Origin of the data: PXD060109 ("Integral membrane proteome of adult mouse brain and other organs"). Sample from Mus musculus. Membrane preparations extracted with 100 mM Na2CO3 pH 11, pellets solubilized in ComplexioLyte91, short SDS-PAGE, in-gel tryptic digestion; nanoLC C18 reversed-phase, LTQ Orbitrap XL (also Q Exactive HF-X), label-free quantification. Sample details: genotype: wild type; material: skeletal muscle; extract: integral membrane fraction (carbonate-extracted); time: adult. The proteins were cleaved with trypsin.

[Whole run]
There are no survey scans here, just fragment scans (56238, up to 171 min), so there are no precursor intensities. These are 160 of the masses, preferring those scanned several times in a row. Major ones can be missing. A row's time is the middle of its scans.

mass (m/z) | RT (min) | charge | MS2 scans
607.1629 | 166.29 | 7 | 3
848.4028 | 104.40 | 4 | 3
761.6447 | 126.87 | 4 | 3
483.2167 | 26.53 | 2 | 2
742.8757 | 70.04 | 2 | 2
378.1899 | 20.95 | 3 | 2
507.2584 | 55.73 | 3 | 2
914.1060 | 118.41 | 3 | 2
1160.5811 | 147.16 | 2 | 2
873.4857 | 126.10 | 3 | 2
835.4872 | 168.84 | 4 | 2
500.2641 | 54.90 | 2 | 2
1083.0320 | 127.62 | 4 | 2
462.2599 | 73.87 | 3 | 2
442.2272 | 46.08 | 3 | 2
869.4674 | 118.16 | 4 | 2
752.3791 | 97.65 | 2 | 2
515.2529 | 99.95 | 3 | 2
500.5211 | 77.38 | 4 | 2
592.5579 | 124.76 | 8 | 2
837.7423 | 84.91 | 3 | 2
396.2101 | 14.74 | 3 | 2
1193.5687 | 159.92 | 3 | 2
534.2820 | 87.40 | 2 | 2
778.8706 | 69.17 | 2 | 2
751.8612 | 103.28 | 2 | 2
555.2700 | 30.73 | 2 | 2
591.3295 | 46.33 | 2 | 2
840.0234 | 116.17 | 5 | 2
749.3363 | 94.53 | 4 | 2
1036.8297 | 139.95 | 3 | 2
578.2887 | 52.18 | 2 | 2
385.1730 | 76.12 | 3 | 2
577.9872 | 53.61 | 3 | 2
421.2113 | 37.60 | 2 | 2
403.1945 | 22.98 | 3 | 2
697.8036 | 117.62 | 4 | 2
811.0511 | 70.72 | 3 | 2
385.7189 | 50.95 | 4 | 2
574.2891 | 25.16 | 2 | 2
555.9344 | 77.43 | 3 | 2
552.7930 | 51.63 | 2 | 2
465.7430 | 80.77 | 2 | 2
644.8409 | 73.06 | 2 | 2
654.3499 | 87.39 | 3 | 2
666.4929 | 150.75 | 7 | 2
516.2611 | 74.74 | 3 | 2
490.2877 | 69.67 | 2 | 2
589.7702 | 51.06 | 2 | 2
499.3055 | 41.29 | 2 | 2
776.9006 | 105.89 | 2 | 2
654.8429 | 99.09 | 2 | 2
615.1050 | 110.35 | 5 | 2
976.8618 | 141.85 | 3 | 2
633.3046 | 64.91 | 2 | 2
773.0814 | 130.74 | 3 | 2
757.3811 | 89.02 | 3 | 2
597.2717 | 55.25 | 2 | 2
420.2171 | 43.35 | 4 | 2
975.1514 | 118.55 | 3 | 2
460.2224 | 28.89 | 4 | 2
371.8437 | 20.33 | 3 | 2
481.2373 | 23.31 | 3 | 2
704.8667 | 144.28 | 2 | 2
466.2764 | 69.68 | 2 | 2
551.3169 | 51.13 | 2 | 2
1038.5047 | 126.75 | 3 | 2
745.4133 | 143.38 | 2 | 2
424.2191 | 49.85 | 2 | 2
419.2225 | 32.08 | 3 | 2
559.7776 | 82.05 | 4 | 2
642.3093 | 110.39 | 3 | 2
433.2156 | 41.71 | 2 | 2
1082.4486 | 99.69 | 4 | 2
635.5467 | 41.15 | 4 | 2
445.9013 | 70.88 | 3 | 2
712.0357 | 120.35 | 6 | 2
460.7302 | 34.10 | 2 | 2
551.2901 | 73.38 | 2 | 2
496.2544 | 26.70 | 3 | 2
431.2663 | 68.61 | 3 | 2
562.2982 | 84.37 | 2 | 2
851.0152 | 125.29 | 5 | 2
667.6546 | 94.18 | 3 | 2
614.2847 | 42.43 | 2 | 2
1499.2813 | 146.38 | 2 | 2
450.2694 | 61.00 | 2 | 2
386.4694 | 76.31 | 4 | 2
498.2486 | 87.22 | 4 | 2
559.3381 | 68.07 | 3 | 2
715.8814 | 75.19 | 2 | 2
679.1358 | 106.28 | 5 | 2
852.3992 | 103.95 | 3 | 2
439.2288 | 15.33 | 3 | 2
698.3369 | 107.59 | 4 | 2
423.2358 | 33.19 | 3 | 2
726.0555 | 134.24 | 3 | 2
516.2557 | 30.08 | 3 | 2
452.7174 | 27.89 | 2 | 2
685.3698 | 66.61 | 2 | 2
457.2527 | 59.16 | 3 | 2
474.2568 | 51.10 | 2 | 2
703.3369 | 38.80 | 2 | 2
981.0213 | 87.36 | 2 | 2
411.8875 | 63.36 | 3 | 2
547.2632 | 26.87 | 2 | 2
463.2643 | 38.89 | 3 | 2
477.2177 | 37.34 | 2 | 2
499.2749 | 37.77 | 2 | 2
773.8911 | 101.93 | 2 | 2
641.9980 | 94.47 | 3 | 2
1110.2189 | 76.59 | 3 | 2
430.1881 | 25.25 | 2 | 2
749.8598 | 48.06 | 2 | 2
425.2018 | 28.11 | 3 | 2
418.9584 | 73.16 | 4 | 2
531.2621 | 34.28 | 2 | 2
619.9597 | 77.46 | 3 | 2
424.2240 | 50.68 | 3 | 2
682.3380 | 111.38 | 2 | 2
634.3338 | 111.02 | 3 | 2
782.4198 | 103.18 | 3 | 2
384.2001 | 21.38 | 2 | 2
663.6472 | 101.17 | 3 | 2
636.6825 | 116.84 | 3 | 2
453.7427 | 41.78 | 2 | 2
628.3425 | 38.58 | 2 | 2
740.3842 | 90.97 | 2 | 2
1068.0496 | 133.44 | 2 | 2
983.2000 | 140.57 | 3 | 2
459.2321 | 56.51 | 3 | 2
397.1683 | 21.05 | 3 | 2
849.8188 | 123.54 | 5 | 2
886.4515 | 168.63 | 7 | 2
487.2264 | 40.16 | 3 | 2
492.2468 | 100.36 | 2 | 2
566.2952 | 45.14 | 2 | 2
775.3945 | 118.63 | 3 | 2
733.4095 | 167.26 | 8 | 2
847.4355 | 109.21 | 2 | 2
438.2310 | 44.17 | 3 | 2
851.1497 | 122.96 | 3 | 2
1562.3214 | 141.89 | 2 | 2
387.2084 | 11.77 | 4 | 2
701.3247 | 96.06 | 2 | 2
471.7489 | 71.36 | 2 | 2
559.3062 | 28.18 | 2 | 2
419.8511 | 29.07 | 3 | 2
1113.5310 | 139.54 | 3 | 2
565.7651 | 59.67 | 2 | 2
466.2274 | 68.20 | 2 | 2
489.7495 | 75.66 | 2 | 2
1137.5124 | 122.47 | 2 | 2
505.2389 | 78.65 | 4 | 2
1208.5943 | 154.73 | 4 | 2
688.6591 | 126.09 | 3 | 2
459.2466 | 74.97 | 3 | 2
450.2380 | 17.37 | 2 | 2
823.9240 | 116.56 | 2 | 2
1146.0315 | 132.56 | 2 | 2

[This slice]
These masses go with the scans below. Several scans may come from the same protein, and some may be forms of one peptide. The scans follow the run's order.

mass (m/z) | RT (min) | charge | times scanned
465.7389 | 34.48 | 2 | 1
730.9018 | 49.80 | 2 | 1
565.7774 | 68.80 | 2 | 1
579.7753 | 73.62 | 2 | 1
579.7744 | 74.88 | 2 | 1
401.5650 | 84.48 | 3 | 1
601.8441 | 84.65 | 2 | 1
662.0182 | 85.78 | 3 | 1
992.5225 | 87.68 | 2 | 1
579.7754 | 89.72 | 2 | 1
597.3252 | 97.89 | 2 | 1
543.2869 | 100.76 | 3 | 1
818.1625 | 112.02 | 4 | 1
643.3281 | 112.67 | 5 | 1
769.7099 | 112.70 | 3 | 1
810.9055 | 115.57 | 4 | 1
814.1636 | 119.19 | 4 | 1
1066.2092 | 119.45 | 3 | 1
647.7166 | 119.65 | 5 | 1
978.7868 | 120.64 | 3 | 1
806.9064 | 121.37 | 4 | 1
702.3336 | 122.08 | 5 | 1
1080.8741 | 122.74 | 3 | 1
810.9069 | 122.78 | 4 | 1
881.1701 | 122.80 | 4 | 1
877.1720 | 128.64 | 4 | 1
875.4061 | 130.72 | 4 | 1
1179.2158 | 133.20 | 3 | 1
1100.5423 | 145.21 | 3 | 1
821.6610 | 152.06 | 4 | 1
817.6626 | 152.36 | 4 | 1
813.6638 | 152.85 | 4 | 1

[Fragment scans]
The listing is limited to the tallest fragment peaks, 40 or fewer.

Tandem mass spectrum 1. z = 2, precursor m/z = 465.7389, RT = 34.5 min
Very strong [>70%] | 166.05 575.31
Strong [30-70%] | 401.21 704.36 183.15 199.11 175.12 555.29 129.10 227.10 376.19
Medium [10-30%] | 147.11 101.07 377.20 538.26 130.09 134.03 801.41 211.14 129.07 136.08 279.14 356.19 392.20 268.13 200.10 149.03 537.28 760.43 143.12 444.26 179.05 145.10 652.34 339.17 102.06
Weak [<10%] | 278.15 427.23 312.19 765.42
Ions assigned: nothing assigned
Proposed sequence: unidentified

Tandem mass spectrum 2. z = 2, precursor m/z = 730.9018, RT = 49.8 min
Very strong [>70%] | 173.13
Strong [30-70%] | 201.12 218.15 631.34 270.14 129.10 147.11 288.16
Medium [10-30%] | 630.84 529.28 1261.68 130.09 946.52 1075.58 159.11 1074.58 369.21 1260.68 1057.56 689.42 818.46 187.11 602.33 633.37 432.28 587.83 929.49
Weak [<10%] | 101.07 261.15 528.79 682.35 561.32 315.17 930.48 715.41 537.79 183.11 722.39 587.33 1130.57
Ions assigned: 147.11 = y1 | 218.15 = y2 | 432.28 = y4 | 561.32 = y5 | 689.42 = y6 | 818.46 = y7 | 946.52 = y8 | 1074.58 = y9 | 537.79 = y9++ | 587.33 = y10++ | 1260.68 = y11 | 630.84 = y11++ | 201.12 = b2 | 288.16 = b3 | 1130.57 = b10 | 129.10 = y1-H2O | 130.09 = y1-NH3 | 929.49 = y8-NH3 | 1057.56 = y9-NH3 | 528.79 = y9-H2O++ | 529.28 = y9-NH3++ | 183.11 = b2-H2O | 270.14 = b3-H2O | 369.21 = b4-H2O | 173.13 = a2 | 722.39 = prec-NH3++ | 159.11 = internal-SV-CO | 187.11 = internal-SV | 315.17 = internal-SVQ | 101.07 = Imm-Q | 1075.58 = y9 iso1 | 1261.68 = y11 iso1
Proposed sequence: SISVQQEKETIAK [firm]
From: ATP synthase peripheral stalk subunit b, mitochondrial (Atp5pb, Q9CQQ7)

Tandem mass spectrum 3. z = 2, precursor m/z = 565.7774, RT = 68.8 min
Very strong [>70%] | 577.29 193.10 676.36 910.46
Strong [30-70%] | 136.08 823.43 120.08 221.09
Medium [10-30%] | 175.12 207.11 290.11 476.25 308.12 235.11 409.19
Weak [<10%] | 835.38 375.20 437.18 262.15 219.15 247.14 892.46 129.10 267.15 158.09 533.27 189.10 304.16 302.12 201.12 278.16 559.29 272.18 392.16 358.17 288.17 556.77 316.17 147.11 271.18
Ions assigned: 175.12 = y1 | 304.16 = y2 | 375.20 = y3 | 476.25 = y4 | 577.29 = y5 | 676.36 = y6 | 823.43 = y7 | 910.46 = y8 | 221.09 = b2 | 308.12 = b3 | 158.09 = y1-NH3 | 358.17 = y3-NH3 | 559.29 = y5-H2O | 892.46 = y8-H2O | 290.11 = b3-H2O | 437.18 = b4-H2O | 193.10 = a2 | 556.77 = prec-H2O++ | 201.12 = internal-VT | 207.11 = internal-SF-CO | 219.15 = internal-FV-CO | 235.11 = internal-SF | 247.14 = internal-FV | 120.08 = Imm-F | 136.08 = Imm-Y
Proposed sequence: GYSFVTTAER [firm]
From: Actin, alpha cardiac muscle 1 (Actc1, P68033) (or a close relative)

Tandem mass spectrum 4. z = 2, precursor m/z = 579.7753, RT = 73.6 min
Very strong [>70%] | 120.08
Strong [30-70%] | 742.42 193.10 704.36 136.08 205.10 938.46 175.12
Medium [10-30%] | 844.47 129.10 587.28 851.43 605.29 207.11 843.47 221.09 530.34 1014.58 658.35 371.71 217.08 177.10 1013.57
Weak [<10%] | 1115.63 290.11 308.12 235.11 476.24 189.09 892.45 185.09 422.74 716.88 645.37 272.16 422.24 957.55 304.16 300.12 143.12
Compared with scan 3, this peptide measures about 28.00 Da heavier. Recurring here: that scan's b2, b3, y1, y2 and y4. Moved by the same mass: that scan's y5 to 605.29, y6 to 704.36, y7 to 851.43, y8 to 938.46.
Ions assigned: 175.12 = y1 | 304.16 = y2 | 476.24 = y4 | 605.29 = y5 | 704.36 = y6 | 851.43 = y7 | 938.46 = y8 | 221.09 = b2 | 308.12 = b3 | 587.28 = y5-H2O | 290.11 = b3-H2O | 193.10 = a2 | 207.11 = internal-SF-CO | 235.11 = internal-SF | 120.08 = Imm-F | 136.08 = Imm-Y
Proposed sequence: GYSFVT(+27.99)TAER [good]
From: Actin, alpha cardiac muscle 1 (Actc1, P68033) (or a close relative)

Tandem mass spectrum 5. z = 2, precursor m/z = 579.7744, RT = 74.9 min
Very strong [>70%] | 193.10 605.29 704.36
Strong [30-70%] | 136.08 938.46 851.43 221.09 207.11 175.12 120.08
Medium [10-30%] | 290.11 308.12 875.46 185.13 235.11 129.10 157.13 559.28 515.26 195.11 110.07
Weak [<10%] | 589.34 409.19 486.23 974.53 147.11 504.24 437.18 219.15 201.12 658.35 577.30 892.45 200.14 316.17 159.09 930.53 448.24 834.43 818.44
The same precursor as scan 4. A modification may sit on another residue here, which would move the fragments between the two sites. Recurring here: that scan's b2, b3, y1, y5, y6, y7 and y8.
Ions assigned: 175.12 = y1 | 504.24 = y4 | 605.29 = y5 | 704.36 = y6 | 851.43 = y7 | 938.46 = y8 | 221.09 = b2 | 308.12 = b3 | 486.23 = y4-H2O | 290.11 = b3-H2O | 437.18 = b4-H2O | 193.10 = a2 | 201.12 = internal-VT | 207.11 = internal-SF-CO | 235.11 = internal-SF | 120.08 = Imm-F | 136.08 = Imm-Y
Proposed sequence: GYSFVTT(+27.99)AER [good]
From: Actin, alpha cardiac muscle 1 (Actc1, P68033) (or a close relative)

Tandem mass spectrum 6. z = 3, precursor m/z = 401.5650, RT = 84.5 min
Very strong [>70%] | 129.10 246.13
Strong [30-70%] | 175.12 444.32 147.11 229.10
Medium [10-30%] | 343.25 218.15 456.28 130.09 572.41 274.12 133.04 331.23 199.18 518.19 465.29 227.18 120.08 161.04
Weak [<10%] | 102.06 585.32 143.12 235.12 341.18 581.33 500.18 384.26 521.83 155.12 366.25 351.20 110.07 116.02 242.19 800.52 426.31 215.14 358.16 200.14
Ions assigned: 147.11 = y1 | 218.15 = y2 | 331.23 = y3 | 444.32 = y4 | 572.41 = y5 | 343.25 = y6++ | 800.52 = y7 | 465.29 = y8++ | 521.83 = y9++ | 274.12 = b2 | 518.19 = b4 | 129.10 = y1-H2O | 130.09 = y1-NH3 | 200.14 = y2-H2O | 426.31 = y4-H2O | 456.28 = y8-H2O++ | 500.18 = b4-H2O | 133.04 = a1 | 246.13 = a2 | 199.18 = internal-LL-CO | 227.18 = internal-LL | 242.19 = internal-LK | 358.16 = internal-IED | 102.06 = Imm-E
Proposed sequence: C(+57.02)IEDLKLLAK [firm]
From: ATP synthase peripheral stalk subunit b, mitochondrial (Atp5pb, Q9CQQ7)

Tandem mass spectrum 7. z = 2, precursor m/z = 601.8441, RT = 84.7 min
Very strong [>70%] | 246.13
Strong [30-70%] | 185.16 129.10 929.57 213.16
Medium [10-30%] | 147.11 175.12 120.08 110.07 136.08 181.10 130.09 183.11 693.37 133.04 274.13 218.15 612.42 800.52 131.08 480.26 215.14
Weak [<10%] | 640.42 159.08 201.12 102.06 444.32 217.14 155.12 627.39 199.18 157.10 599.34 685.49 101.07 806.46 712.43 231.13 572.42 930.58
Same neutral mass as scan 6, at another charge and at about the same time. Recurring here: that scan's b2, y1, y2, y4, y5 and y7.
Ions assigned: 147.11 = y1 | 218.15 = y2 | 444.32 = y4 | 572.42 = y5 | 685.49 = y6 | 800.52 = y7 | 929.57 = y8 | 274.13 = b2 | 129.10 = y1-H2O | 130.09 = y1-NH3 | 201.12 = y2-NH3 | 133.04 = a1 | 246.13 = a2 | 102.06 = Imm-E
Proposed sequence: C(+57.02)IEDLKLLAK [firm]
From: ATP synthase peripheral stalk subunit b, mitochondrial (Atp5pb, Q9CQQ7)

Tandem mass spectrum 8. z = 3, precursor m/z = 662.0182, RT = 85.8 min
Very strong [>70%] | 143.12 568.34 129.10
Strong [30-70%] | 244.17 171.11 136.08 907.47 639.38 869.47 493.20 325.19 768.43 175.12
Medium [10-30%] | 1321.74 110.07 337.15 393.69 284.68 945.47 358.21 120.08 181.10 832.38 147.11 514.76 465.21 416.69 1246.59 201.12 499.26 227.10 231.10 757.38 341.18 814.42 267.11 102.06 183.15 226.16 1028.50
Ions assigned: 147.11 = y1 | 244.17 = y2 | 358.21 = y3 | 568.34 = y5 | 284.68 = y5++ | 639.38 = y6 | 768.43 = y7 | 869.47 = y8 | 1321.74 = y12 | 907.47 = y16++ | 171.11 = b2 | 757.38 = b14++ | 129.10 = y1-H2O | 226.16 = y2-H2O | 341.18 = y3-NH3 | 143.12 = a2 | 227.10 = internal-PE | 231.10 = internal-TE | 267.11 = internal-EH | 325.19 = internal-PLN | 493.20 = internal-PEEH | 102.06 = Imm-E | 110.07 = Imm-H
Proposed sequence: VAPEEHPT(+27.99)LLTEAPLNPK [good]
From: Actin, alpha cardiac muscle 1 (Actc1, P68033) (or a close relative)

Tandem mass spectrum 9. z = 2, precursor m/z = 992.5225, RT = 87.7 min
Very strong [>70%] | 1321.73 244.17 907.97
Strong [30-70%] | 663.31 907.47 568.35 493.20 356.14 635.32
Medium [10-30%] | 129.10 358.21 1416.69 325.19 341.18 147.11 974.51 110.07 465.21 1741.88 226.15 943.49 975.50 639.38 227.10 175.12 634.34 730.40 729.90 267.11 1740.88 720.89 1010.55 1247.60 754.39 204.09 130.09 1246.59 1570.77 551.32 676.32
Same neutral mass as scan 8, at another charge, but 2 min later. A modification may sit on another residue here, which would move the fragments between the two sites. Shared peaks include that scan's y1, y2, y3, y5, y6, y12 and y16++.
Ions assigned: 147.11 = y1 | 244.17 = y2 | 358.21 = y3 | 568.35 = y5 | 639.38 = y6 | 1010.55 = y9 | 1321.73 = y12 | 729.90 = y13++ | 907.47 = y16++ | 663.31 = b6 | 1416.69 = b13 | 1740.88 = b16 | 129.10 = y1-H2O | 130.09 = y1-NH3 | 226.15 = y2-H2O | 341.18 = y3-NH3 | 551.32 = y5-NH3 | 720.89 = y13-H2O++ | 635.32 = a6 | 227.10 = internal-PE | 267.11 = internal-EH | 325.19 = internal-PLN | 356.14 = internal-PEE | 465.21 = internal-EHPT | 493.20 = internal-PEEH | 110.07 = Imm-H | 730.40 = y13++ iso1 | 907.97 = y16++ iso1 | 1741.88 = b16 iso1
Proposed sequence: VAPEEHPTLLT(+27.99)EAPLNPK [good]
From: Actin, alpha cardiac muscle 1 (Actc1, P68033) (or a close relative)

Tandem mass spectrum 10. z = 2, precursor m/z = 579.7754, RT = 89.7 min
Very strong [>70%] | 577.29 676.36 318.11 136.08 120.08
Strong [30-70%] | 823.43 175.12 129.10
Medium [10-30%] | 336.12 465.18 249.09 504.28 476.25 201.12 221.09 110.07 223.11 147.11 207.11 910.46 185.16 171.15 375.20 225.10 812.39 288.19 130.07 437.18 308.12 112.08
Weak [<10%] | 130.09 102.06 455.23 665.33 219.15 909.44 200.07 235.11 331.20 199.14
Against scan 3, this peptide measures about 28.00 Da heavier. Recurring here: that scan's y1, y3, y4, y5, y6, y7 and y8. Moved by the same mass: scan 3's b2 to 249.09, b3 to 336.12.
Ions assigned: 175.12 = y1 | 375.20 = y3 | 476.25 = y4 | 577.29 = y5 | 676.36 = y6 | 823.43 = y7 | 910.46 = y8 | 249.09 = b2 | 336.12 = b3 | 318.11 = b3-H2O | 465.18 = b4-H2O | 221.09 = a2 | 308.12 = a3 | 201.12 = internal-VT | 207.11 = internal-SF-CO | 235.11 = internal-SF | 102.06 = Imm-E | 120.08 = Imm-F | 136.08 = Imm-Y
Proposed sequence: (+27.99)-GYSFVTTAER [good]
From: Actin, alpha cardiac muscle 1 (Actc1, P68033) (or a close relative)

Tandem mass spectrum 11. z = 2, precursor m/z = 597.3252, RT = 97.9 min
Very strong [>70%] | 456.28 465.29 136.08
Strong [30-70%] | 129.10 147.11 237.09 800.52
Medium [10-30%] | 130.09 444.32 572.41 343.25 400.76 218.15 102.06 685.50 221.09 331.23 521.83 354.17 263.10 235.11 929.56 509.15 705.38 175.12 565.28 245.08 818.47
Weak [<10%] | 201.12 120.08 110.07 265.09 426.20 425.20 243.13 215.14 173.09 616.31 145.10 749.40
Relative to scan 6, the neutral mass is about 9.04 Da lighter. Shared peaks include scan 6's y2, y3, y4, y5, y6++, y7, y8++ and y9++. Shifted by that mass: that scan's b2 to 265.09, b4 to 509.15.
Ions assigned: 147.11 = y1 | 218.15 = y2 | 331.23 = y3 | 444.32 = y4 | 572.41 = y5 | 685.50 = y6 | 343.25 = y6++ | 800.52 = y7 | 400.76 = y7++ | 929.56 = y8 | 465.29 = y8++ | 521.83 = y9++ | 265.09 = b2 | 509.15 = b4 | 129.10 = y1-H2O | 130.09 = y1-NH3 | 201.12 = y2-NH3 | 456.28 = y8-H2O++ | 237.09 = a2 | 215.14 = internal-IE-CO | 243.13 = internal-IE | 245.08 = internal-ED | 102.06 = Imm-E
Proposed sequence: C(+47.98)IEDLKLLAK [good]
From: ATP synthase peripheral stalk subunit b, mitochondrial (Atp5pb, Q9CQQ7)

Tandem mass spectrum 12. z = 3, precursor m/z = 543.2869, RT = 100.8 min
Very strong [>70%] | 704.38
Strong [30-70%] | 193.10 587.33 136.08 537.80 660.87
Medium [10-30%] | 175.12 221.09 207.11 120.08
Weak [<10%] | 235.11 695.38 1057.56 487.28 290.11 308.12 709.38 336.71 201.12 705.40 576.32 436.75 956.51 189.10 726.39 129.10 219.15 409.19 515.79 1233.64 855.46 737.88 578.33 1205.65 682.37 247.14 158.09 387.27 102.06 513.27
Relative to scan 3, this peptide measures about 497.30 Da heavier. Shared peaks include scan 3's b2, b3 and y1.
Ions assigned: 175.12 = y1 | 387.27 = y3 | 336.71 = y5++ | 436.75 = y7++ | 487.28 = y8++ | 537.80 = y9++ | 587.33 = y10++ | 660.87 = y11++ | 704.38 = y12++ | 221.09 = b2 | 308.12 = b3 | 158.09 = y1-NH3 | 956.51 = y8-NH3 | 1057.56 = y9-NH3 | 578.33 = y10-H2O++ | 695.38 = y12-H2O++ | 290.11 = b3-H2O | 193.10 = a2 | 201.12 = internal-VT | 207.11 = internal-SF-CO | 219.15 = internal-FV-CO | 235.11 = internal-SF | 247.14 = internal-FV | 102.06 = Imm-E | 120.08 = Imm-F | 136.08 = Imm-Y
Proposed sequence: GYSFVTTAEREIVR [firm]
From: Actin, alpha cardiac muscle 1 (Actc1, P68033) (or a close relative)

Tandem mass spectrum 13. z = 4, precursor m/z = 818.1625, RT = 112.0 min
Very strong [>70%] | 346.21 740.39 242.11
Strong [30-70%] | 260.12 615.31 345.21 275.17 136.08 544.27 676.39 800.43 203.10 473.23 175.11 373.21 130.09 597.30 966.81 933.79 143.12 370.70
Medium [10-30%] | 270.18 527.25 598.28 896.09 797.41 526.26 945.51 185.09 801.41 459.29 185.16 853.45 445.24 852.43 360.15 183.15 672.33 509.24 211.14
Ions assigned: nothing assigned
Proposed sequence: no peptide assigned

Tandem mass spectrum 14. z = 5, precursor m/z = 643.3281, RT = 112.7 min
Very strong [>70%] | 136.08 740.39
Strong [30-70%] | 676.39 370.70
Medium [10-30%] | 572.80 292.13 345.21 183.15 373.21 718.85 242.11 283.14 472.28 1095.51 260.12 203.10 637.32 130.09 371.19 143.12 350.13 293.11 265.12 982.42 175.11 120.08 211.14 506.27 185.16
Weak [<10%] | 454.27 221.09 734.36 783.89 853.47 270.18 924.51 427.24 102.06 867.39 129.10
Ions assigned: 506.27 = y4 | 740.39 = y6 | 370.70 = y6++ | 853.47 = y7 | 427.24 = y7++ | 924.51 = y8 | 572.80 = y10++ | 637.32 = y11++ | 718.85 = y12++ | 203.10 = b2 | 260.12 = b3 | 373.21 = b4 | 472.28 = b5 | 734.36 = b15++ | 783.89 = b16++ | 676.39 = y6-CH4SO | 242.11 = b3-H2O | 454.27 = b5-H2O | 175.11 = a2 | 345.21 = a4 | 183.15 = internal-PI-CO | 211.14 = internal-PI | 221.09 = internal-GY | 270.18 = internal-GIV | 292.13 = internal-GYA | 350.13 = internal-YEG | 102.06 = Imm-E | 136.08 = Imm-Y
Proposed sequence: TTGIVLDSGDGVTHNVPIYEGYALPHAIM(+15.99)R [good]
From: Actin, alpha cardiac muscle 1 (Actc1, P68033) (or a close relative)

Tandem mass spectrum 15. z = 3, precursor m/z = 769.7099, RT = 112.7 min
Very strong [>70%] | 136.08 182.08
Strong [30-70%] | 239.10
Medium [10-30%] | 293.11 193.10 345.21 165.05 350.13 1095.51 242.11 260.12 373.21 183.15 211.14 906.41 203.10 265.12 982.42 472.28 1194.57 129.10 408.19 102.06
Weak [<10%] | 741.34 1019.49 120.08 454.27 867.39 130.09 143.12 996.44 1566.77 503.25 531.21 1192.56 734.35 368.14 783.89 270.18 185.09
Against scan 14, the neutral mass is about 905.50 Da lighter. Shared peaks include that scan's b2, b3, b4, b5, b15++ and b16++.
Ions assigned: 182.08 = y1 | 239.10 = y2 | 368.14 = y3 | 531.21 = y4 | 741.34 = y6 | 1192.56 = y10 | 203.10 = b2 | 260.12 = b3 | 373.21 = b4 | 472.28 = b5 | 734.35 = b15++ | 1566.77 = b16 | 783.89 = b16++ | 350.13 = y3-H2O | 185.09 = b2-H2O | 242.11 = b3-H2O | 454.27 = b5-H2O | 345.21 = a4 | 183.15 = internal-PI-CO | 211.14 = internal-PI | 265.12 = internal-YE-CO | 270.18 = internal-GIV | 293.11 = internal-YE | 503.25 = internal-PIYE | 102.06 = Imm-E | 136.08 = Imm-Y
Proposed sequence: TTGIVLDSGDGVTHNVPIYEGY [firm]
From: Actin, alpha cardiac muscle 1 (Actc1, P68033) (or a close relative)

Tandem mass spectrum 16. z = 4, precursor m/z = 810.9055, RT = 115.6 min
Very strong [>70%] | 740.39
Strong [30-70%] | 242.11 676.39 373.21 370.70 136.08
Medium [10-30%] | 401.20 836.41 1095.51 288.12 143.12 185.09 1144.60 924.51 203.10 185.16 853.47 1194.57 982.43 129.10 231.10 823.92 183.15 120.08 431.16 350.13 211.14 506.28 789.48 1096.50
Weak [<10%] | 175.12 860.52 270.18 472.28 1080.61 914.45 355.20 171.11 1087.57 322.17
Ions assigned: 175.12 = y1 | 506.28 = y4 | 322.17 = y5++ | 740.39 = y6 | 370.70 = y6++ | 853.47 = y7 | 924.51 = y8 | 1087.57 = y9 | 1144.60 = y10 | 823.92 = y14++ | 203.10 = b2 | 373.21 = b4 | 472.28 = b5 | 1194.57 = b23++ | 676.39 = y6-CH4SO | 860.52 = y8-CH4SO | 185.09 = b2-H2O | 242.11 = b3-H2O | 355.20 = b4-H2O | 143.12 = internal-GI-CO | 171.11 = internal-GI | 183.15 = internal-PI-CO | 211.14 = internal-PI | 270.18 = internal-GIV | 350.13 = internal-YEG | 136.08 = Imm-Y
Proposed sequence: TTGIVLDS(+27.99)GDGVTHNVPIYEGYALPHAIM(+15.99)R [speculative]; alternatively TTGIVLDSGDGVT(+27.99)HNVPIYEGYALPHAIM(+15.99)R [speculative]
The peaks do not settle the modification site.
From: Actin, alpha cardiac muscle 1 (Actc1, P68033) (or a close relative), if the peptide is right

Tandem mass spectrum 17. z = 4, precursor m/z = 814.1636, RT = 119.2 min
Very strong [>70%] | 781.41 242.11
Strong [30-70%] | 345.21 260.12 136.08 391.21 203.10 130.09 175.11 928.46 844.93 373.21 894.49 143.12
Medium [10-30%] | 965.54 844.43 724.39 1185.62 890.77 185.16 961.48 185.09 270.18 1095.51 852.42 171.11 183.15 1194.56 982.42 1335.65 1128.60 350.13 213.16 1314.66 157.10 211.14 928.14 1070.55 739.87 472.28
Ions assigned: 781.41 = y6 | 391.21 = y6++ | 894.49 = y7 | 965.54 = y8 | 1128.60 = y9 | 1185.62 = y10 | 1314.66 = y11 | 928.14 = y25+++ | 203.10 = b2 | 260.12 = b3 | 373.21 = b4 | 472.28 = b5 | 844.43 = b9 | 185.09 = b2-H2O | 242.11 = b3-H2O | 1335.65 = b14-H2O | 961.48 = b19-H2O++ | 175.11 = a2 | 345.21 = a4 | 143.12 = internal-GI-CO | 157.10 = internal-GV | 171.11 = internal-GI | 183.15 = internal-PI-CO | 185.16 = internal-IV-CO | 211.14 = internal-PI | 213.16 = internal-IV | 270.18 = internal-GIV | 350.13 = internal-YEG | 136.08 = Imm-Y
Proposed sequence: TTGIVLDSGDGVTHNVPIYEGYALPH(+57.02)AIMR [speculative]; alternatively TTGIVLDSGDGVTHNVPIYEGYALPHAIM(+57.02)R [speculative]
The peaks do not settle the modification site.
From: Actin, alpha cardiac muscle 1 (Actc1, P68033) (or a close relative), if the peptide is right

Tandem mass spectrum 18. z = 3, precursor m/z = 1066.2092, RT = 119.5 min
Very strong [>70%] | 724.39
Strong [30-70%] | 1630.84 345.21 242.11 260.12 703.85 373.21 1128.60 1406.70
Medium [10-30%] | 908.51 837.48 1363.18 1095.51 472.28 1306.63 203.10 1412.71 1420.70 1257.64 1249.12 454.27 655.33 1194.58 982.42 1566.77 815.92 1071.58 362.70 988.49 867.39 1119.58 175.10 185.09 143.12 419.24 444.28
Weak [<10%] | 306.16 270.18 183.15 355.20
Relative to scan 14, this peptide measures about 16.00 Da lighter. Recurring here: that scan's b2, b3, b4 and b5. Shifted by that mass, divided by the ion's charge: that scan's y6 to 724.39, y6++ to 362.70, y7 to 837.48, y8 to 908.51.
Ions assigned: 306.16 = y2 | 419.24 = y3 | 724.39 = y6 | 362.70 = y6++ | 837.48 = y7 | 908.51 = y8 | 1071.58 = y9 | 1128.60 = y10 | 1257.64 = y11 | 1420.70 = y12 | 1630.84 = y14 | 815.92 = y14++ | 1119.58 = y20++ | 1249.12 = y23++ | 1306.63 = y24++ | 1363.18 = y25++ | 1412.71 = y26++ | 203.10 = b2 | 260.12 = b3 | 373.21 = b4 | 472.28 = b5 | 1566.77 = b16 | 185.09 = b2-H2O | 242.11 = b3-H2O | 355.20 = b4-H2O | 454.27 = b5-H2O | 345.21 = a4 | 444.28 = a5 | 270.18 = internal-GIV
Proposed sequence: TTGIVLDSGDGVTHNVPIYEGYALPHAIMR [firm]
From: Actin, alpha cardiac muscle 1 (Actc1, P68033) (or a close relative)

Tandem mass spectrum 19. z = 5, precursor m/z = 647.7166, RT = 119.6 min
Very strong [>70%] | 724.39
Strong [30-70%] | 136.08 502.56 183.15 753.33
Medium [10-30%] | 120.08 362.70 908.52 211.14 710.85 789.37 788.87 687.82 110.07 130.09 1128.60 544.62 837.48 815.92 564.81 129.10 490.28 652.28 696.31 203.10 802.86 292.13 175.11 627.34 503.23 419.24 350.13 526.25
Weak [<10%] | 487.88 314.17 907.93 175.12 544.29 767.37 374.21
Ions assigned: 175.12 = y1 | 419.24 = y3 | 490.28 = y4 | 627.34 = y5 | 314.17 = y5++ | 724.39 = y6 | 362.70 = y6++ | 837.48 = y7 | 908.52 = y8 | 1128.60 = y10 | 564.81 = y10++ | 710.85 = y12++ | 815.92 = y14++ | 544.29 = y14+++ | 203.10 = b2 | 696.31 = b14++ | 753.33 = b15++ | 802.86 = b16++ | 907.93 = b18++ | 175.11 = a2 | 183.15 = internal-PI-CO | 211.14 = internal-PI | 292.13 = internal-GYA | 350.13 = internal-YEG | 374.21 = internal-PIY | 110.07 = Imm-H | 136.08 = Imm-Y | 544.62 = y14+++ iso1
Proposed sequence: TTGIVLDSGDGVTHNVPIYEGYALPHAIMR, carrying a calcium ion in place of two protons (+37.947 Da) at an undetermined site [tentative]
From: Actin, alpha cardiac muscle 1 (Actc1, P68033) (or a close relative), if the peptide is right

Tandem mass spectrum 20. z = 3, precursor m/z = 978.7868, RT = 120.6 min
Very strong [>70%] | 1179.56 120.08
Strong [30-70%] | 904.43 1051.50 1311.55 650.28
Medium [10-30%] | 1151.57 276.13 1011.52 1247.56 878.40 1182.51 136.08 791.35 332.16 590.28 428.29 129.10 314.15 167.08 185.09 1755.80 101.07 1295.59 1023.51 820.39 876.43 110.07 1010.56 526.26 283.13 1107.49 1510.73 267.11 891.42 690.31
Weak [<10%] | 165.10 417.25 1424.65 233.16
Ions assigned: 283.13 = y2 | 650.28 = y5 | 820.39 = y7 | 891.42 = y8 | 1107.49 = y10 | 1311.55 = y12 | 1424.65 = y13 | 1755.80 = y16 | 878.40 = y16++ | 690.31 = b5 | 791.35 = b6 | 904.43 = b7 | 1051.50 = b8 | 526.26 = b8++ | 1179.56 = b9 | 590.28 = b9++ | 1510.73 = b12 | 1247.56 = y12-CH4SO | 1023.51 = a8 | 1151.57 = a9 | 167.08 = internal-PS-H2O | 185.09 = internal-PS | 267.11 = internal-HE | 276.13 = internal-FQ | 314.15 = internal-PSF-H2O | 332.16 = internal-PSF | 101.07 = Imm-Q | 110.07 = Imm-H | 120.08 = Imm-F | 136.08 = Imm-Y
Proposed sequence: FRC(+57.02)PETLFQPSFIGM(+15.99)ESAGIHETTY [firm]
From: Actin, alpha cardiac muscle 1 (Actc1, P68033) (or a close relative)

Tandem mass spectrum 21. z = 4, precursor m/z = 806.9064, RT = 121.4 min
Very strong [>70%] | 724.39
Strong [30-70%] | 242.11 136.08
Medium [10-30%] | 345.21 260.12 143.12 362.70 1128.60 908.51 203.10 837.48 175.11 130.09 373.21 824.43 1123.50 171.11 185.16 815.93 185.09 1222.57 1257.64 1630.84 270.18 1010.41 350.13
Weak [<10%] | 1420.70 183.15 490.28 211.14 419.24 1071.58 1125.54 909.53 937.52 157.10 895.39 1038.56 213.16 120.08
Ions assigned: 419.24 = y3 | 490.28 = y4 | 724.39 = y6 | 362.70 = y6++ | 837.48 = y7 | 908.51 = y8 | 1071.58 = y9 | 1128.60 = y10 | 1257.64 = y11 | 1420.70 = y12 | 1630.84 = y14 | 815.93 = y14++ | 203.10 = b2 | 260.12 = b3 | 373.21 = b4 | 185.09 = b2-H2O | 242.11 = b3-H2O | 1125.54 = b12-H2O | 175.11 = a2 | 345.21 = a4 | 143.12 = internal-GI-CO | 157.10 = internal-GV | 171.11 = internal-GI | 183.15 = internal-PI-CO | 185.16 = internal-IV-CO | 211.14 = internal-PI | 213.16 = internal-IV | 270.18 = internal-GIV | 350.13 = internal-YEG | 136.08 = Imm-Y
Proposed sequence: TTGIVLDS(+27.99)GDGVTHNVPIYEGYALPHAIMR [speculative]; alternatively TTGIVLDSGDGVT(+27.99)HNVPIYEGYALPHAIMR [speculative]
The peaks do not settle the modification site.
From: Actin, alpha cardiac muscle 1 (Actc1, P68033) (or a close relative), if the peptide is right

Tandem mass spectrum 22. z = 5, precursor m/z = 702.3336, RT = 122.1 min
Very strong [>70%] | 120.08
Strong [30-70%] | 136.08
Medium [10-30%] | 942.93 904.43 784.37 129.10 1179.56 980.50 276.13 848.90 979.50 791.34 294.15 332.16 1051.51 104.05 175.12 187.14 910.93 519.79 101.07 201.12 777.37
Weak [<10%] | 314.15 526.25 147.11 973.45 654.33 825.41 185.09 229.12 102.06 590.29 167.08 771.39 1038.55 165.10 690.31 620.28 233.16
Against scan 20, the neutral mass is about 573.29 Da heavier. The peaks in common include that scan's b6, b7, b8, b8++, b9 and b9++.
Ions assigned: 147.11 = y1 | 294.15 = y2 | 973.45 = y8 | 620.28 = y10++ | 784.37 = y14++ | 848.90 = y15++ | 942.93 = y17++ | 791.34 = b6 | 904.43 = b7 | 1051.51 = b8 | 526.25 = b8++ | 1179.56 = b9 | 590.29 = b9++ | 129.10 = y1-H2O | 910.93 = y17-CH4SO++ | 167.08 = internal-PS-H2O | 185.09 = internal-PS | 201.12 = internal-SI | 276.13 = internal-FQ | 314.15 = internal-PSF-H2O | 332.16 = internal-PSF | 101.07 = Imm-Q | 102.06 = Imm-E | 104.05 = Imm-M | 120.08 = Imm-F | 136.08 = Imm-Y
Proposed sequence: FRC(+57.02)PETLFQPSFIGMESAGIHETTYNSIM(+15.99)K [good]
From: Actin, alpha cardiac muscle 1 (Actc1, P68033) (or a close relative)

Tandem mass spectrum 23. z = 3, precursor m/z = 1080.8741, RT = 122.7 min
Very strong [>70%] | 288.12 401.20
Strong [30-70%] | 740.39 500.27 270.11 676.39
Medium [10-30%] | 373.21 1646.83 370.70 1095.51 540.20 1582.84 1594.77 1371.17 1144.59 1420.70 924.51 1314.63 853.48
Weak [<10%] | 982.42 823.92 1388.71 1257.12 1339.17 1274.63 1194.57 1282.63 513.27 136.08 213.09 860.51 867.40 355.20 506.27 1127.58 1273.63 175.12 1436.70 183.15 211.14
Compared with scan 14, the neutral mass is about 28.00 Da heavier. Recurring here: that scan's y4, y6, y6++, y7 and y8. Shifted by that mass: that scan's b3 to 288.12, b4 to 401.20, b5 to 500.27.
Ions assigned: 175.12 = y1 | 506.27 = y4 | 740.39 = y6 | 370.70 = y6++ | 853.48 = y7 | 924.51 = y8 | 1144.59 = y10 | 1273.63 = y11 | 1436.70 = y12 | 1646.83 = y14 | 823.92 = y14++ | 1127.58 = y20++ | 1257.12 = y23++ | 1314.63 = y24++ | 1371.17 = y25++ | 1420.70 = y26++ | 288.12 = b3 | 401.20 = b4 | 500.27 = b5 | 1594.77 = b16 | 1194.57 = b23++ | 676.39 = y6-CH4SO | 860.51 = y8-CH4SO | 1582.84 = y14-CH4SO | 1282.63 = y24-CH4SO++ | 1339.17 = y25-CH4SO++ | 1388.71 = y26-CH4SO++ | 213.09 = b2-H2O | 270.11 = b3-H2O | 373.21 = a4 | 183.15 = internal-PI-CO | 211.14 = internal-PI | 136.08 = Imm-Y | 1274.63 = y11 iso1
Proposed sequence: (+27.99)-TTGIVLDSGDGVTHNVPIYEGYALPHAIM(+15.99)R [good]
From: Actin, alpha cardiac muscle 1 (Actc1, P68033) (or a close relative)

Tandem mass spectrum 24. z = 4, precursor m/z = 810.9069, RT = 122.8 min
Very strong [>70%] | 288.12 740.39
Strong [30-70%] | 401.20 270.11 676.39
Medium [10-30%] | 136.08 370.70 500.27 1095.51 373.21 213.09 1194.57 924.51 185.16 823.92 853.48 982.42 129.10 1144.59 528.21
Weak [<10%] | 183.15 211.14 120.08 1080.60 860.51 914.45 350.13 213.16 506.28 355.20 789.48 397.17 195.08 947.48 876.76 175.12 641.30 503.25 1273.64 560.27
Ions assigned: 175.12 = y1 | 506.28 = y4 | 740.39 = y6 | 370.70 = y6++ | 853.48 = y7 | 924.51 = y8 | 1144.59 = y10 | 1273.64 = y11 | 823.92 = y14++ | 876.76 = y24+++ | 914.45 = y25+++ | 947.48 = y26+++ | 288.12 = b3 | 401.20 = b4 | 500.27 = b5 | 1194.57 = b23++ | 676.39 = y6-CH4SO | 789.48 = y7-CH4SO | 860.51 = y8-CH4SO | 1080.60 = y10-CH4SO | 213.09 = b2-H2O | 270.11 = b3-H2O | 373.21 = a4 | 183.15 = internal-PI-CO | 185.16 = internal-IV-CO | 211.14 = internal-PI | 213.16 = internal-IV | 350.13 = internal-YEG | 503.25 = internal-PIYE | 560.27 = internal-PIYEG | 136.08 = Imm-Y
Proposed sequence: (+27.99)-TTGIVLDSGDGVTHNVPIYEGYALPHAIM(+15.99)R [tentative]
From: Actin, alpha cardiac muscle 1 (Actc1, P68033) (or a close relative), if the peptide is right

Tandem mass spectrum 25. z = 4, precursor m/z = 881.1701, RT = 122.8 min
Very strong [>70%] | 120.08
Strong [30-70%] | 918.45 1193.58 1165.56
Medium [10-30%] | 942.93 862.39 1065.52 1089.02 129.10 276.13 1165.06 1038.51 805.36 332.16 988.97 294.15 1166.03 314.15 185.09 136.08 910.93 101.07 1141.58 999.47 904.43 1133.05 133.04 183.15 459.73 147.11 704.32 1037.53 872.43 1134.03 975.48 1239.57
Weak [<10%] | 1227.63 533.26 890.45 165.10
Ions assigned: 147.11 = y1 | 294.15 = y2 | 872.43 = y7 | 1239.57 = y10 | 942.93 = y17++ | 999.47 = y18++ | 1165.06 = y21++ | 704.32 = b5 | 805.36 = b6 | 918.45 = b7 | 459.73 = b7++ | 1065.52 = b8 | 533.26 = b8++ | 1193.58 = b9 | 129.10 = y1-H2O | 276.13 = y2-H2O | 1038.51 = y9-CH4SO | 910.93 = y17-CH4SO++ | 904.43 = b15-H2O++ | 1133.05 = b20-H2O++ | 890.45 = a7 | 1037.53 = a8 | 185.09 = internal-PS | 314.15 = internal-PSF-H2O | 332.16 = internal-PSF | 101.07 = Imm-Q | 120.08 = Imm-F | 133.04 = Imm-C(cam) | 136.08 = Imm-Y | 1165.56 = y21++ iso1
Proposed sequence: FR(+14.02)C(+57.02)PETLFQPSFIGMESAGIHETTYNSIM(+15.99)K [speculative]; alternatively FRC(+57.02)PE(+14.02)TLFQPSFIGMESAGIHETTYNSIM(+15.99)K [speculative]
The peaks do not settle the modification site.
From: Actin, alpha cardiac muscle 1 (Actc1, P68033) (or a close relative), if the peptide is right

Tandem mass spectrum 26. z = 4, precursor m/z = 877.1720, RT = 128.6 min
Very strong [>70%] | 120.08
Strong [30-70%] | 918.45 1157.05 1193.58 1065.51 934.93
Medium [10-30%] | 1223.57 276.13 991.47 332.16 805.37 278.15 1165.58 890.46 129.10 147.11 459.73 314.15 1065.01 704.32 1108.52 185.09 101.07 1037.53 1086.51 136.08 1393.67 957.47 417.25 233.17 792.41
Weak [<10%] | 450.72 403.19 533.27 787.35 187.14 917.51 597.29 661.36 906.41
Ions assigned: 147.11 = y1 | 278.15 = y2 | 957.47 = y8 | 1086.51 = y9 | 1223.57 = y10 | 1393.67 = y12 | 906.41 = y16++ | 934.93 = y17++ | 991.47 = y18++ | 1065.01 = y19++ | 1108.52 = y20++ | 1157.05 = y21++ | 704.32 = b5 | 805.37 = b6 | 403.19 = b6++ | 918.45 = b7 | 459.73 = b7++ | 1065.51 = b8 | 533.27 = b8++ | 1193.58 = b9 | 597.29 = b9++ | 129.10 = y1-H2O | 787.35 = b6-H2O | 450.72 = b7-H2O++ | 890.46 = a7 | 1037.53 = a8 | 1165.58 = a9 | 185.09 = internal-PS | 276.13 = internal-FQ | 314.15 = internal-PSF-H2O | 332.16 = internal-PSF | 101.07 = Imm-Q | 120.08 = Imm-F | 136.08 = Imm-Y
Proposed sequence: FRC(+71.04)PETLFQPSFIGMESAGIHETTYNSIMK [fair]
From: Actin, alpha cardiac muscle 1 (Actc1, P68033) (or a close relative), if the peptide is right

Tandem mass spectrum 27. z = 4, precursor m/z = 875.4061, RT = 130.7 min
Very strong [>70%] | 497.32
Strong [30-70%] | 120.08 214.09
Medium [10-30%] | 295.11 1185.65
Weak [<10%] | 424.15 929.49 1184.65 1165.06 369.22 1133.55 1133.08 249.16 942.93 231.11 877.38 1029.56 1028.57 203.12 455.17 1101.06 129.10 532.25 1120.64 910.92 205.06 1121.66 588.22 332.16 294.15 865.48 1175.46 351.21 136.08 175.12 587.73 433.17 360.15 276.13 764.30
Ions assigned: 294.15 = y2 | 942.93 = y17++ | 1165.06 = y21++ | 455.17 = b3 | 129.10 = y1-H2O | 910.92 = y17-CH4SO++ | 764.30 = b6-H2O | 877.38 = b7-H2O | 332.16 = internal-PSF | 120.08 = Imm-F | 136.08 = Imm-Y
Proposed sequence: FRC(+47.98)PETLFQPSFIGMESAGIHETTYNSIM(+15.99)K [speculative]
From: Actin, alpha cardiac muscle 1 (Actc1, P68033) (or a close relative), if the peptide is right

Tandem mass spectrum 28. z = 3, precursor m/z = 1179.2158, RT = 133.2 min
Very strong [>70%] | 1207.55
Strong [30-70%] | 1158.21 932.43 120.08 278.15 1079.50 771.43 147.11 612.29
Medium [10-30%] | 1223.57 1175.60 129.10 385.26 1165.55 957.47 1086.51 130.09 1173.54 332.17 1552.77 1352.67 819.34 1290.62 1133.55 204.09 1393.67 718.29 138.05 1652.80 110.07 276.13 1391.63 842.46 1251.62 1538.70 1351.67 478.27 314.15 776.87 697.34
Compared with scan 22, this peptide measures about 27.99 Da heavier. Shared peaks include that scan's y1. Shifted by that mass: scan 22's b6 to 819.34, b7 to 932.43, b8 to 1079.50, b9 to 1207.55.
Ions assigned: 147.11 = y1 | 278.15 = y2 | 478.27 = y4 | 957.47 = y8 | 1086.51 = y9 | 1223.57 = y10 | 612.29 = y10++ | 1393.67 = y12 | 697.34 = y12++ | 718.29 = b5 | 819.34 = b6 | 932.43 = b7 | 1079.50 = b8 | 1207.55 = b9 | 1391.63 = b11 | 1538.70 = b12 | 129.10 = y1-H2O | 130.09 = y1-NH3 | 1173.54 = prec-NH3+++ | 276.13 = internal-FQ | 314.15 = internal-SIM-H2O | 332.17 = internal-SIM | 110.07 = Imm-H | 120.08 = Imm-F
Proposed sequence: (+27.99)-FRC(+57.02)PETLFQPSFIGM(+15.99)ESAGIHETTYNSIMK [good]
From: Actin, alpha cardiac muscle 1 (Actc1, P68033) (or a close relative)

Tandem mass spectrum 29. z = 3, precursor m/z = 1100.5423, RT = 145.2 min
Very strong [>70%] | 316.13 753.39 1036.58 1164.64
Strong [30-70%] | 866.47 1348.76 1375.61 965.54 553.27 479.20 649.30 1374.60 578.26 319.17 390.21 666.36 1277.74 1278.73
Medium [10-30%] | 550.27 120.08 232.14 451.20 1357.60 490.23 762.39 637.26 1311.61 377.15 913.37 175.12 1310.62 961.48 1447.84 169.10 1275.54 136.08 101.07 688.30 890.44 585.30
Ions assigned: 175.12 = y1 | 232.14 = y2 | 319.17 = y3 | 390.21 = y4 | 553.27 = y5 | 666.36 = y6 | 753.39 = y7 | 866.47 = y8 | 965.54 = y9 | 1036.58 = y10 | 1164.64 = y11 | 1348.76 = y13 | 637.26 = b5 | 913.37 = b7 | 1275.54 = b10 | 1374.60 = b11 | 169.10 = internal-PA | 316.13 = internal-PAM(+15.99) | 479.20 = internal-PAM(+15.99)Y | 578.26 = internal-PAM(+15.99)YV | 649.30 = internal-PAM(+15.99)YVA | 101.07 = Imm-Q | 120.08 = Imm-F | 136.08 = Imm-Y | 1375.61 = b11 iso1
Proposed sequence: MTQIM(+31.99)FETFNVPAM(+15.99)YVAIQAVLSLYASGR [tentative]; alternatively M(+31.99)TQIMFETFNVPAM(+15.99)YVAIQAVLSLYASGR [speculative]; alternatively M(+31.99)TQIMFETFNVP(+15.99)AMYVAIQAVLSLYASGR [speculative]
The peaks do not settle the modification site.
From: Actin, alpha cardiac muscle 1 (Actc1, P68033) (or a close relative)

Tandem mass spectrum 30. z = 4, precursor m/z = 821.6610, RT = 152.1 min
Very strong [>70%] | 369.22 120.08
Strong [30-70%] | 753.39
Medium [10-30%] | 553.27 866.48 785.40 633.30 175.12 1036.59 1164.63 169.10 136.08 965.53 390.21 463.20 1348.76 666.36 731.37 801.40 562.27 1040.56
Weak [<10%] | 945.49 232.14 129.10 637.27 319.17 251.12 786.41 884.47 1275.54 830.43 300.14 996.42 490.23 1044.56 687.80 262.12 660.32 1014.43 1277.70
Ions assigned: 175.12 = y1 | 232.14 = y2 | 319.17 = y3 | 390.21 = y4 | 553.27 = y5 | 666.36 = y6 | 753.39 = y7 | 866.48 = y8 | 965.53 = y9 | 1036.59 = y10 | 1164.63 = y11 | 1277.70 = y12 | 1348.76 = y13 | 490.23 = b4 | 637.27 = b5 | 1014.43 = b8 | 1275.54 = b10 | 996.42 = b8-H2O | 169.10 = internal-PA | 262.12 = internal-FN | 300.14 = internal-PAM | 463.20 = internal-PAMY | 562.27 = internal-PAMYV | 633.30 = internal-PAMYVA | 120.08 = Imm-F | 136.08 = Imm-Y
Proposed sequence: M(+15.99)TQIM(+15.99)FETFNVPAMYVAIQAVLSLYASGR [firm]
From: Actin, alpha cardiac muscle 1 (Actc1, P68033) (or a close relative)

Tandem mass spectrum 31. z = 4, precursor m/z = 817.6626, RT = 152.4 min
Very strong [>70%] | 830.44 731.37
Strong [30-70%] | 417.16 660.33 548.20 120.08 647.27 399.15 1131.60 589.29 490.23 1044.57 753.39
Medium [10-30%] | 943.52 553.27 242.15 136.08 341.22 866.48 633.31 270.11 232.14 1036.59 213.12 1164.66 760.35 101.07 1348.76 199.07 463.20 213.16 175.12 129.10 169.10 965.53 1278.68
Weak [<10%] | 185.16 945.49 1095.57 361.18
Compared with scan 30, the neutral mass is about 15.99 Da lighter. The peaks in common include scan 30's y1, y2, y5, y7, y8, y9, y10 and y13.
Ions assigned: 175.12 = y1 | 232.14 = y2 | 553.27 = y5 | 753.39 = y7 | 866.48 = y8 | 965.53 = y9 | 1036.59 = y10 | 1348.76 = y13 | 490.23 = b4 | 463.20 = internal-PAMY | 633.31 = internal-PAMYVA | 101.07 = Imm-Q | 120.08 = Imm-F | 136.08 = Imm-Y
Proposed sequence: M(+15.99)TQIMFETFNVPAMYVAIQAVLSLYASGR [tentative]; alternatively MTQIM(+15.99)FETFNVPAMYVAIQAVLSLYASGR [speculative]; alternatively MTQIMFETFNVPAM(+15.99)YVAIQAVLSLYASGR [speculative]
The peaks do not settle the modification site.
From: Actin, alpha cardiac muscle 1 (Actc1, P68033) (or a close relative)

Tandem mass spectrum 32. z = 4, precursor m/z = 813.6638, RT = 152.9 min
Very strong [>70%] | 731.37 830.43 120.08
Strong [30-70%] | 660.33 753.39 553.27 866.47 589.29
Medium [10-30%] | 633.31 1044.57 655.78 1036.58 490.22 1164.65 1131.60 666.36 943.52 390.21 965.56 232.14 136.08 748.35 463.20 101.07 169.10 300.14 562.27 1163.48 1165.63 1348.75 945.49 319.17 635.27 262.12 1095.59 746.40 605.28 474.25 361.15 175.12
Compared with scan 30, this peptide measures about 31.99 Da lighter. Recurring here: that scan's y4, y5, y6, y7, y8, y10, y11 and y13. Shifted by that mass: that scan's b5 to 605.28.
Ions assigned: 175.12 = y1 | 232.14 = y2 | 319.17 = y3 | 390.21 = y4 | 553.27 = y5 | 666.36 = y6 | 753.39 = y7 | 866.47 = y8 | 965.56 = y9 | 1036.58 = y10 | 1164.65 = y11 | 1348.75 = y13 | 361.15 = b3 | 474.25 = b4 | 605.28 = b5 | 169.10 = internal-PA | 262.12 = internal-FN | 300.14 = internal-PAM | 463.20 = internal-PAMY | 562.27 = internal-PAMYV | 633.31 = internal-PAMYVA | 101.07 = Imm-Q | 120.08 = Imm-F | 136.08 = Imm-Y
Proposed sequence: MTQIMFETFNVPAMYVAIQAVLSLYASGR [firm]
From: Actin, alpha cardiac muscle 1 (Actc1, P68033) (or a close relative)
Likely interfering peptide: TASEM(+15.99)VLADDNFSTIVAAVEEGR [z=3] - 490.22 = y4 | 589.29 = y5 | 660.33 = y6 | 731.37 = y7 | 748.35 = b7 | 830.43 = y8 | 943.52 = y9 | 1044.57 = y10 | 1131.60 = y11 | 1163.48 = b11

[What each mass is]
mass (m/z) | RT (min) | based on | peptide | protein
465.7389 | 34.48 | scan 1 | unlabelled | -
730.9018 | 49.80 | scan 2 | SISVQQEKETIAK | Atp5pb
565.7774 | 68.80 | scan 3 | GYSFVTTAER | Actc1 (or a close relative)
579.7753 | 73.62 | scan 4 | GYSFVT(+27.99)TAER | Actc1 (or a close relative)
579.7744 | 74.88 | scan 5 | GYSFVTT(+27.99)AER | Actc1 (or a close relative)
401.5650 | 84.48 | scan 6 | C(+57.02)IEDLKLLAK | Atp5pb
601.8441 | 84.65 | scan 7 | C(+57.02)IEDLKLLAK | Atp5pb
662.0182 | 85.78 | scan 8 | VAPEEHPT(+27.99)LLTEAPLNPK | Actc1 (or a close relative)
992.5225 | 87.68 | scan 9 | VAPEEHPTLLT(+27.99)EAPLNPK | Actc1 (or a close relative)
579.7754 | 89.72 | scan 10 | (+27.99)-GYSFVTTAER | Actc1 (or a close relative)
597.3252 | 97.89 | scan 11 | C(+47.98)IEDLKLLAK | Atp5pb
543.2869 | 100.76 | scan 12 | GYSFVTTAEREIVR | Actc1 (or a close relative)
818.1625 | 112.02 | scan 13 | unlabelled | -
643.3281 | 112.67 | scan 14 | TTGIVLDSGDGVTHNVPIYEGYALPHAIM(+15.99)R | Actc1 (or a close relative)
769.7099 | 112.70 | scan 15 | TTGIVLDSGDGVTHNVPIYEGY | Actc1 (or a close relative)
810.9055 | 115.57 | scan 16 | TTGIVLDS(+27.99)GDGVTHNVPIYEGYALPHAIM(+15.99)R (only a guess) | Actc1 (or a close relative), if the peptide is right
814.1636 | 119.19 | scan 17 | TTGIVLDSGDGVTHNVPIYEGYALPH(+57.02)AIMR (only a guess) | Actc1 (or a close relative), if the peptide is right
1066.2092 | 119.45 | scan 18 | TTGIVLDSGDGVTHNVPIYEGYALPHAIMR | Actc1 (or a close relative)
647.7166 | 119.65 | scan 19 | TTGIVLDSGDGVTHNVPIYEGYALPHAIMR and a calcium ion in place of two protons (+37.947 Da), position not fixed by the fragments (only a guess) | Actc1 (or a close relative), if the peptide is right
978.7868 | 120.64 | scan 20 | FRC(+57.02)PETLFQPSFIGM(+15.99)ESAGIHETTY | Actc1 (or a close relative)
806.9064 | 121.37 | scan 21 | TTGIVLDS(+27.99)GDGVTHNVPIYEGYALPHAIMR (only a guess) | Actc1 (or a close relative), if the peptide is right
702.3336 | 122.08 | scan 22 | FRC(+57.02)PETLFQPSFIGMESAGIHETTYNSIM(+15.99)K | Actc1 (or a close relative)
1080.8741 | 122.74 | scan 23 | (+27.99)-TTGIVLDSGDGVTHNVPIYEGYALPHAIM(+15.99)R | Actc1 (or a close relative)
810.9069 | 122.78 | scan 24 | (+27.99)-TTGIVLDSGDGVTHNVPIYEGYALPHAIM(+15.99)R (only a guess) | Actc1 (or a close relative), if the peptide is right
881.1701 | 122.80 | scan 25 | FR(+14.02)C(+57.02)PETLFQPSFIGMESAGIHETTYNSIM(+15.99)K (only a guess) | Actc1 (or a close relative), if the peptide is right
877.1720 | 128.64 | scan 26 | FRC(+71.04)PETLFQPSFIGMESAGIHETTYNSIMK (uncertain) | Actc1 (or a close relative), if the peptide is right
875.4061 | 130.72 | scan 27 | FRC(+47.98)PETLFQPSFIGMESAGIHETTYNSIM(+15.99)K (only a guess) | Actc1 (or a close relative), if the peptide is right
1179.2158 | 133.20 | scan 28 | (+27.99)-FRC(+57.02)PETLFQPSFIGM(+15.99)ESAGIHETTYNSIMK | Actc1 (or a close relative)
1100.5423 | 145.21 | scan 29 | MTQIM(+31.99)FETFNVPAM(+15.99)YVAIQAVLSLYASGR (site uncertain) | Actc1 (or a close relative)
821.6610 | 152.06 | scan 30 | M(+15.99)TQIM(+15.99)FETFNVPAMYVAIQAVLSLYASGR | Actc1 (or a close relative)
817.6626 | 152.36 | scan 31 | M(+15.99)TQIMFETFNVPAMYVAIQAVLSLYASGR (site uncertain) | Actc1 (or a close relative)
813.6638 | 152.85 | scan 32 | MTQIMFETFNVPAMYVAIQAVLSLYASGR | Actc1 (or a close relative)

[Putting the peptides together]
- Scans 2, 6, 7 and 11: 2 peptides of ATP synthase peripheral stalk subunit b, mitochondrial (Atp5pb, Q9CQQ7). These scans cover residues 226-248 of its 256 residues.
- Scans 3, 4, 5, 8, 9, 10, 12, 14, 15, 18, 20, 22, 23, 28, 29, 30, 31 and 32: 8 peptides of Actin, alpha cardiac muscle 1 (Actc1, P68033). These scans cover residues 98-115, 121-179, 199-212 and 257-286 of its 377 residues. Each could also come from a close relative. Scans 16, 17, 19, 21, 24, 25, 26 and 27 may belong here too.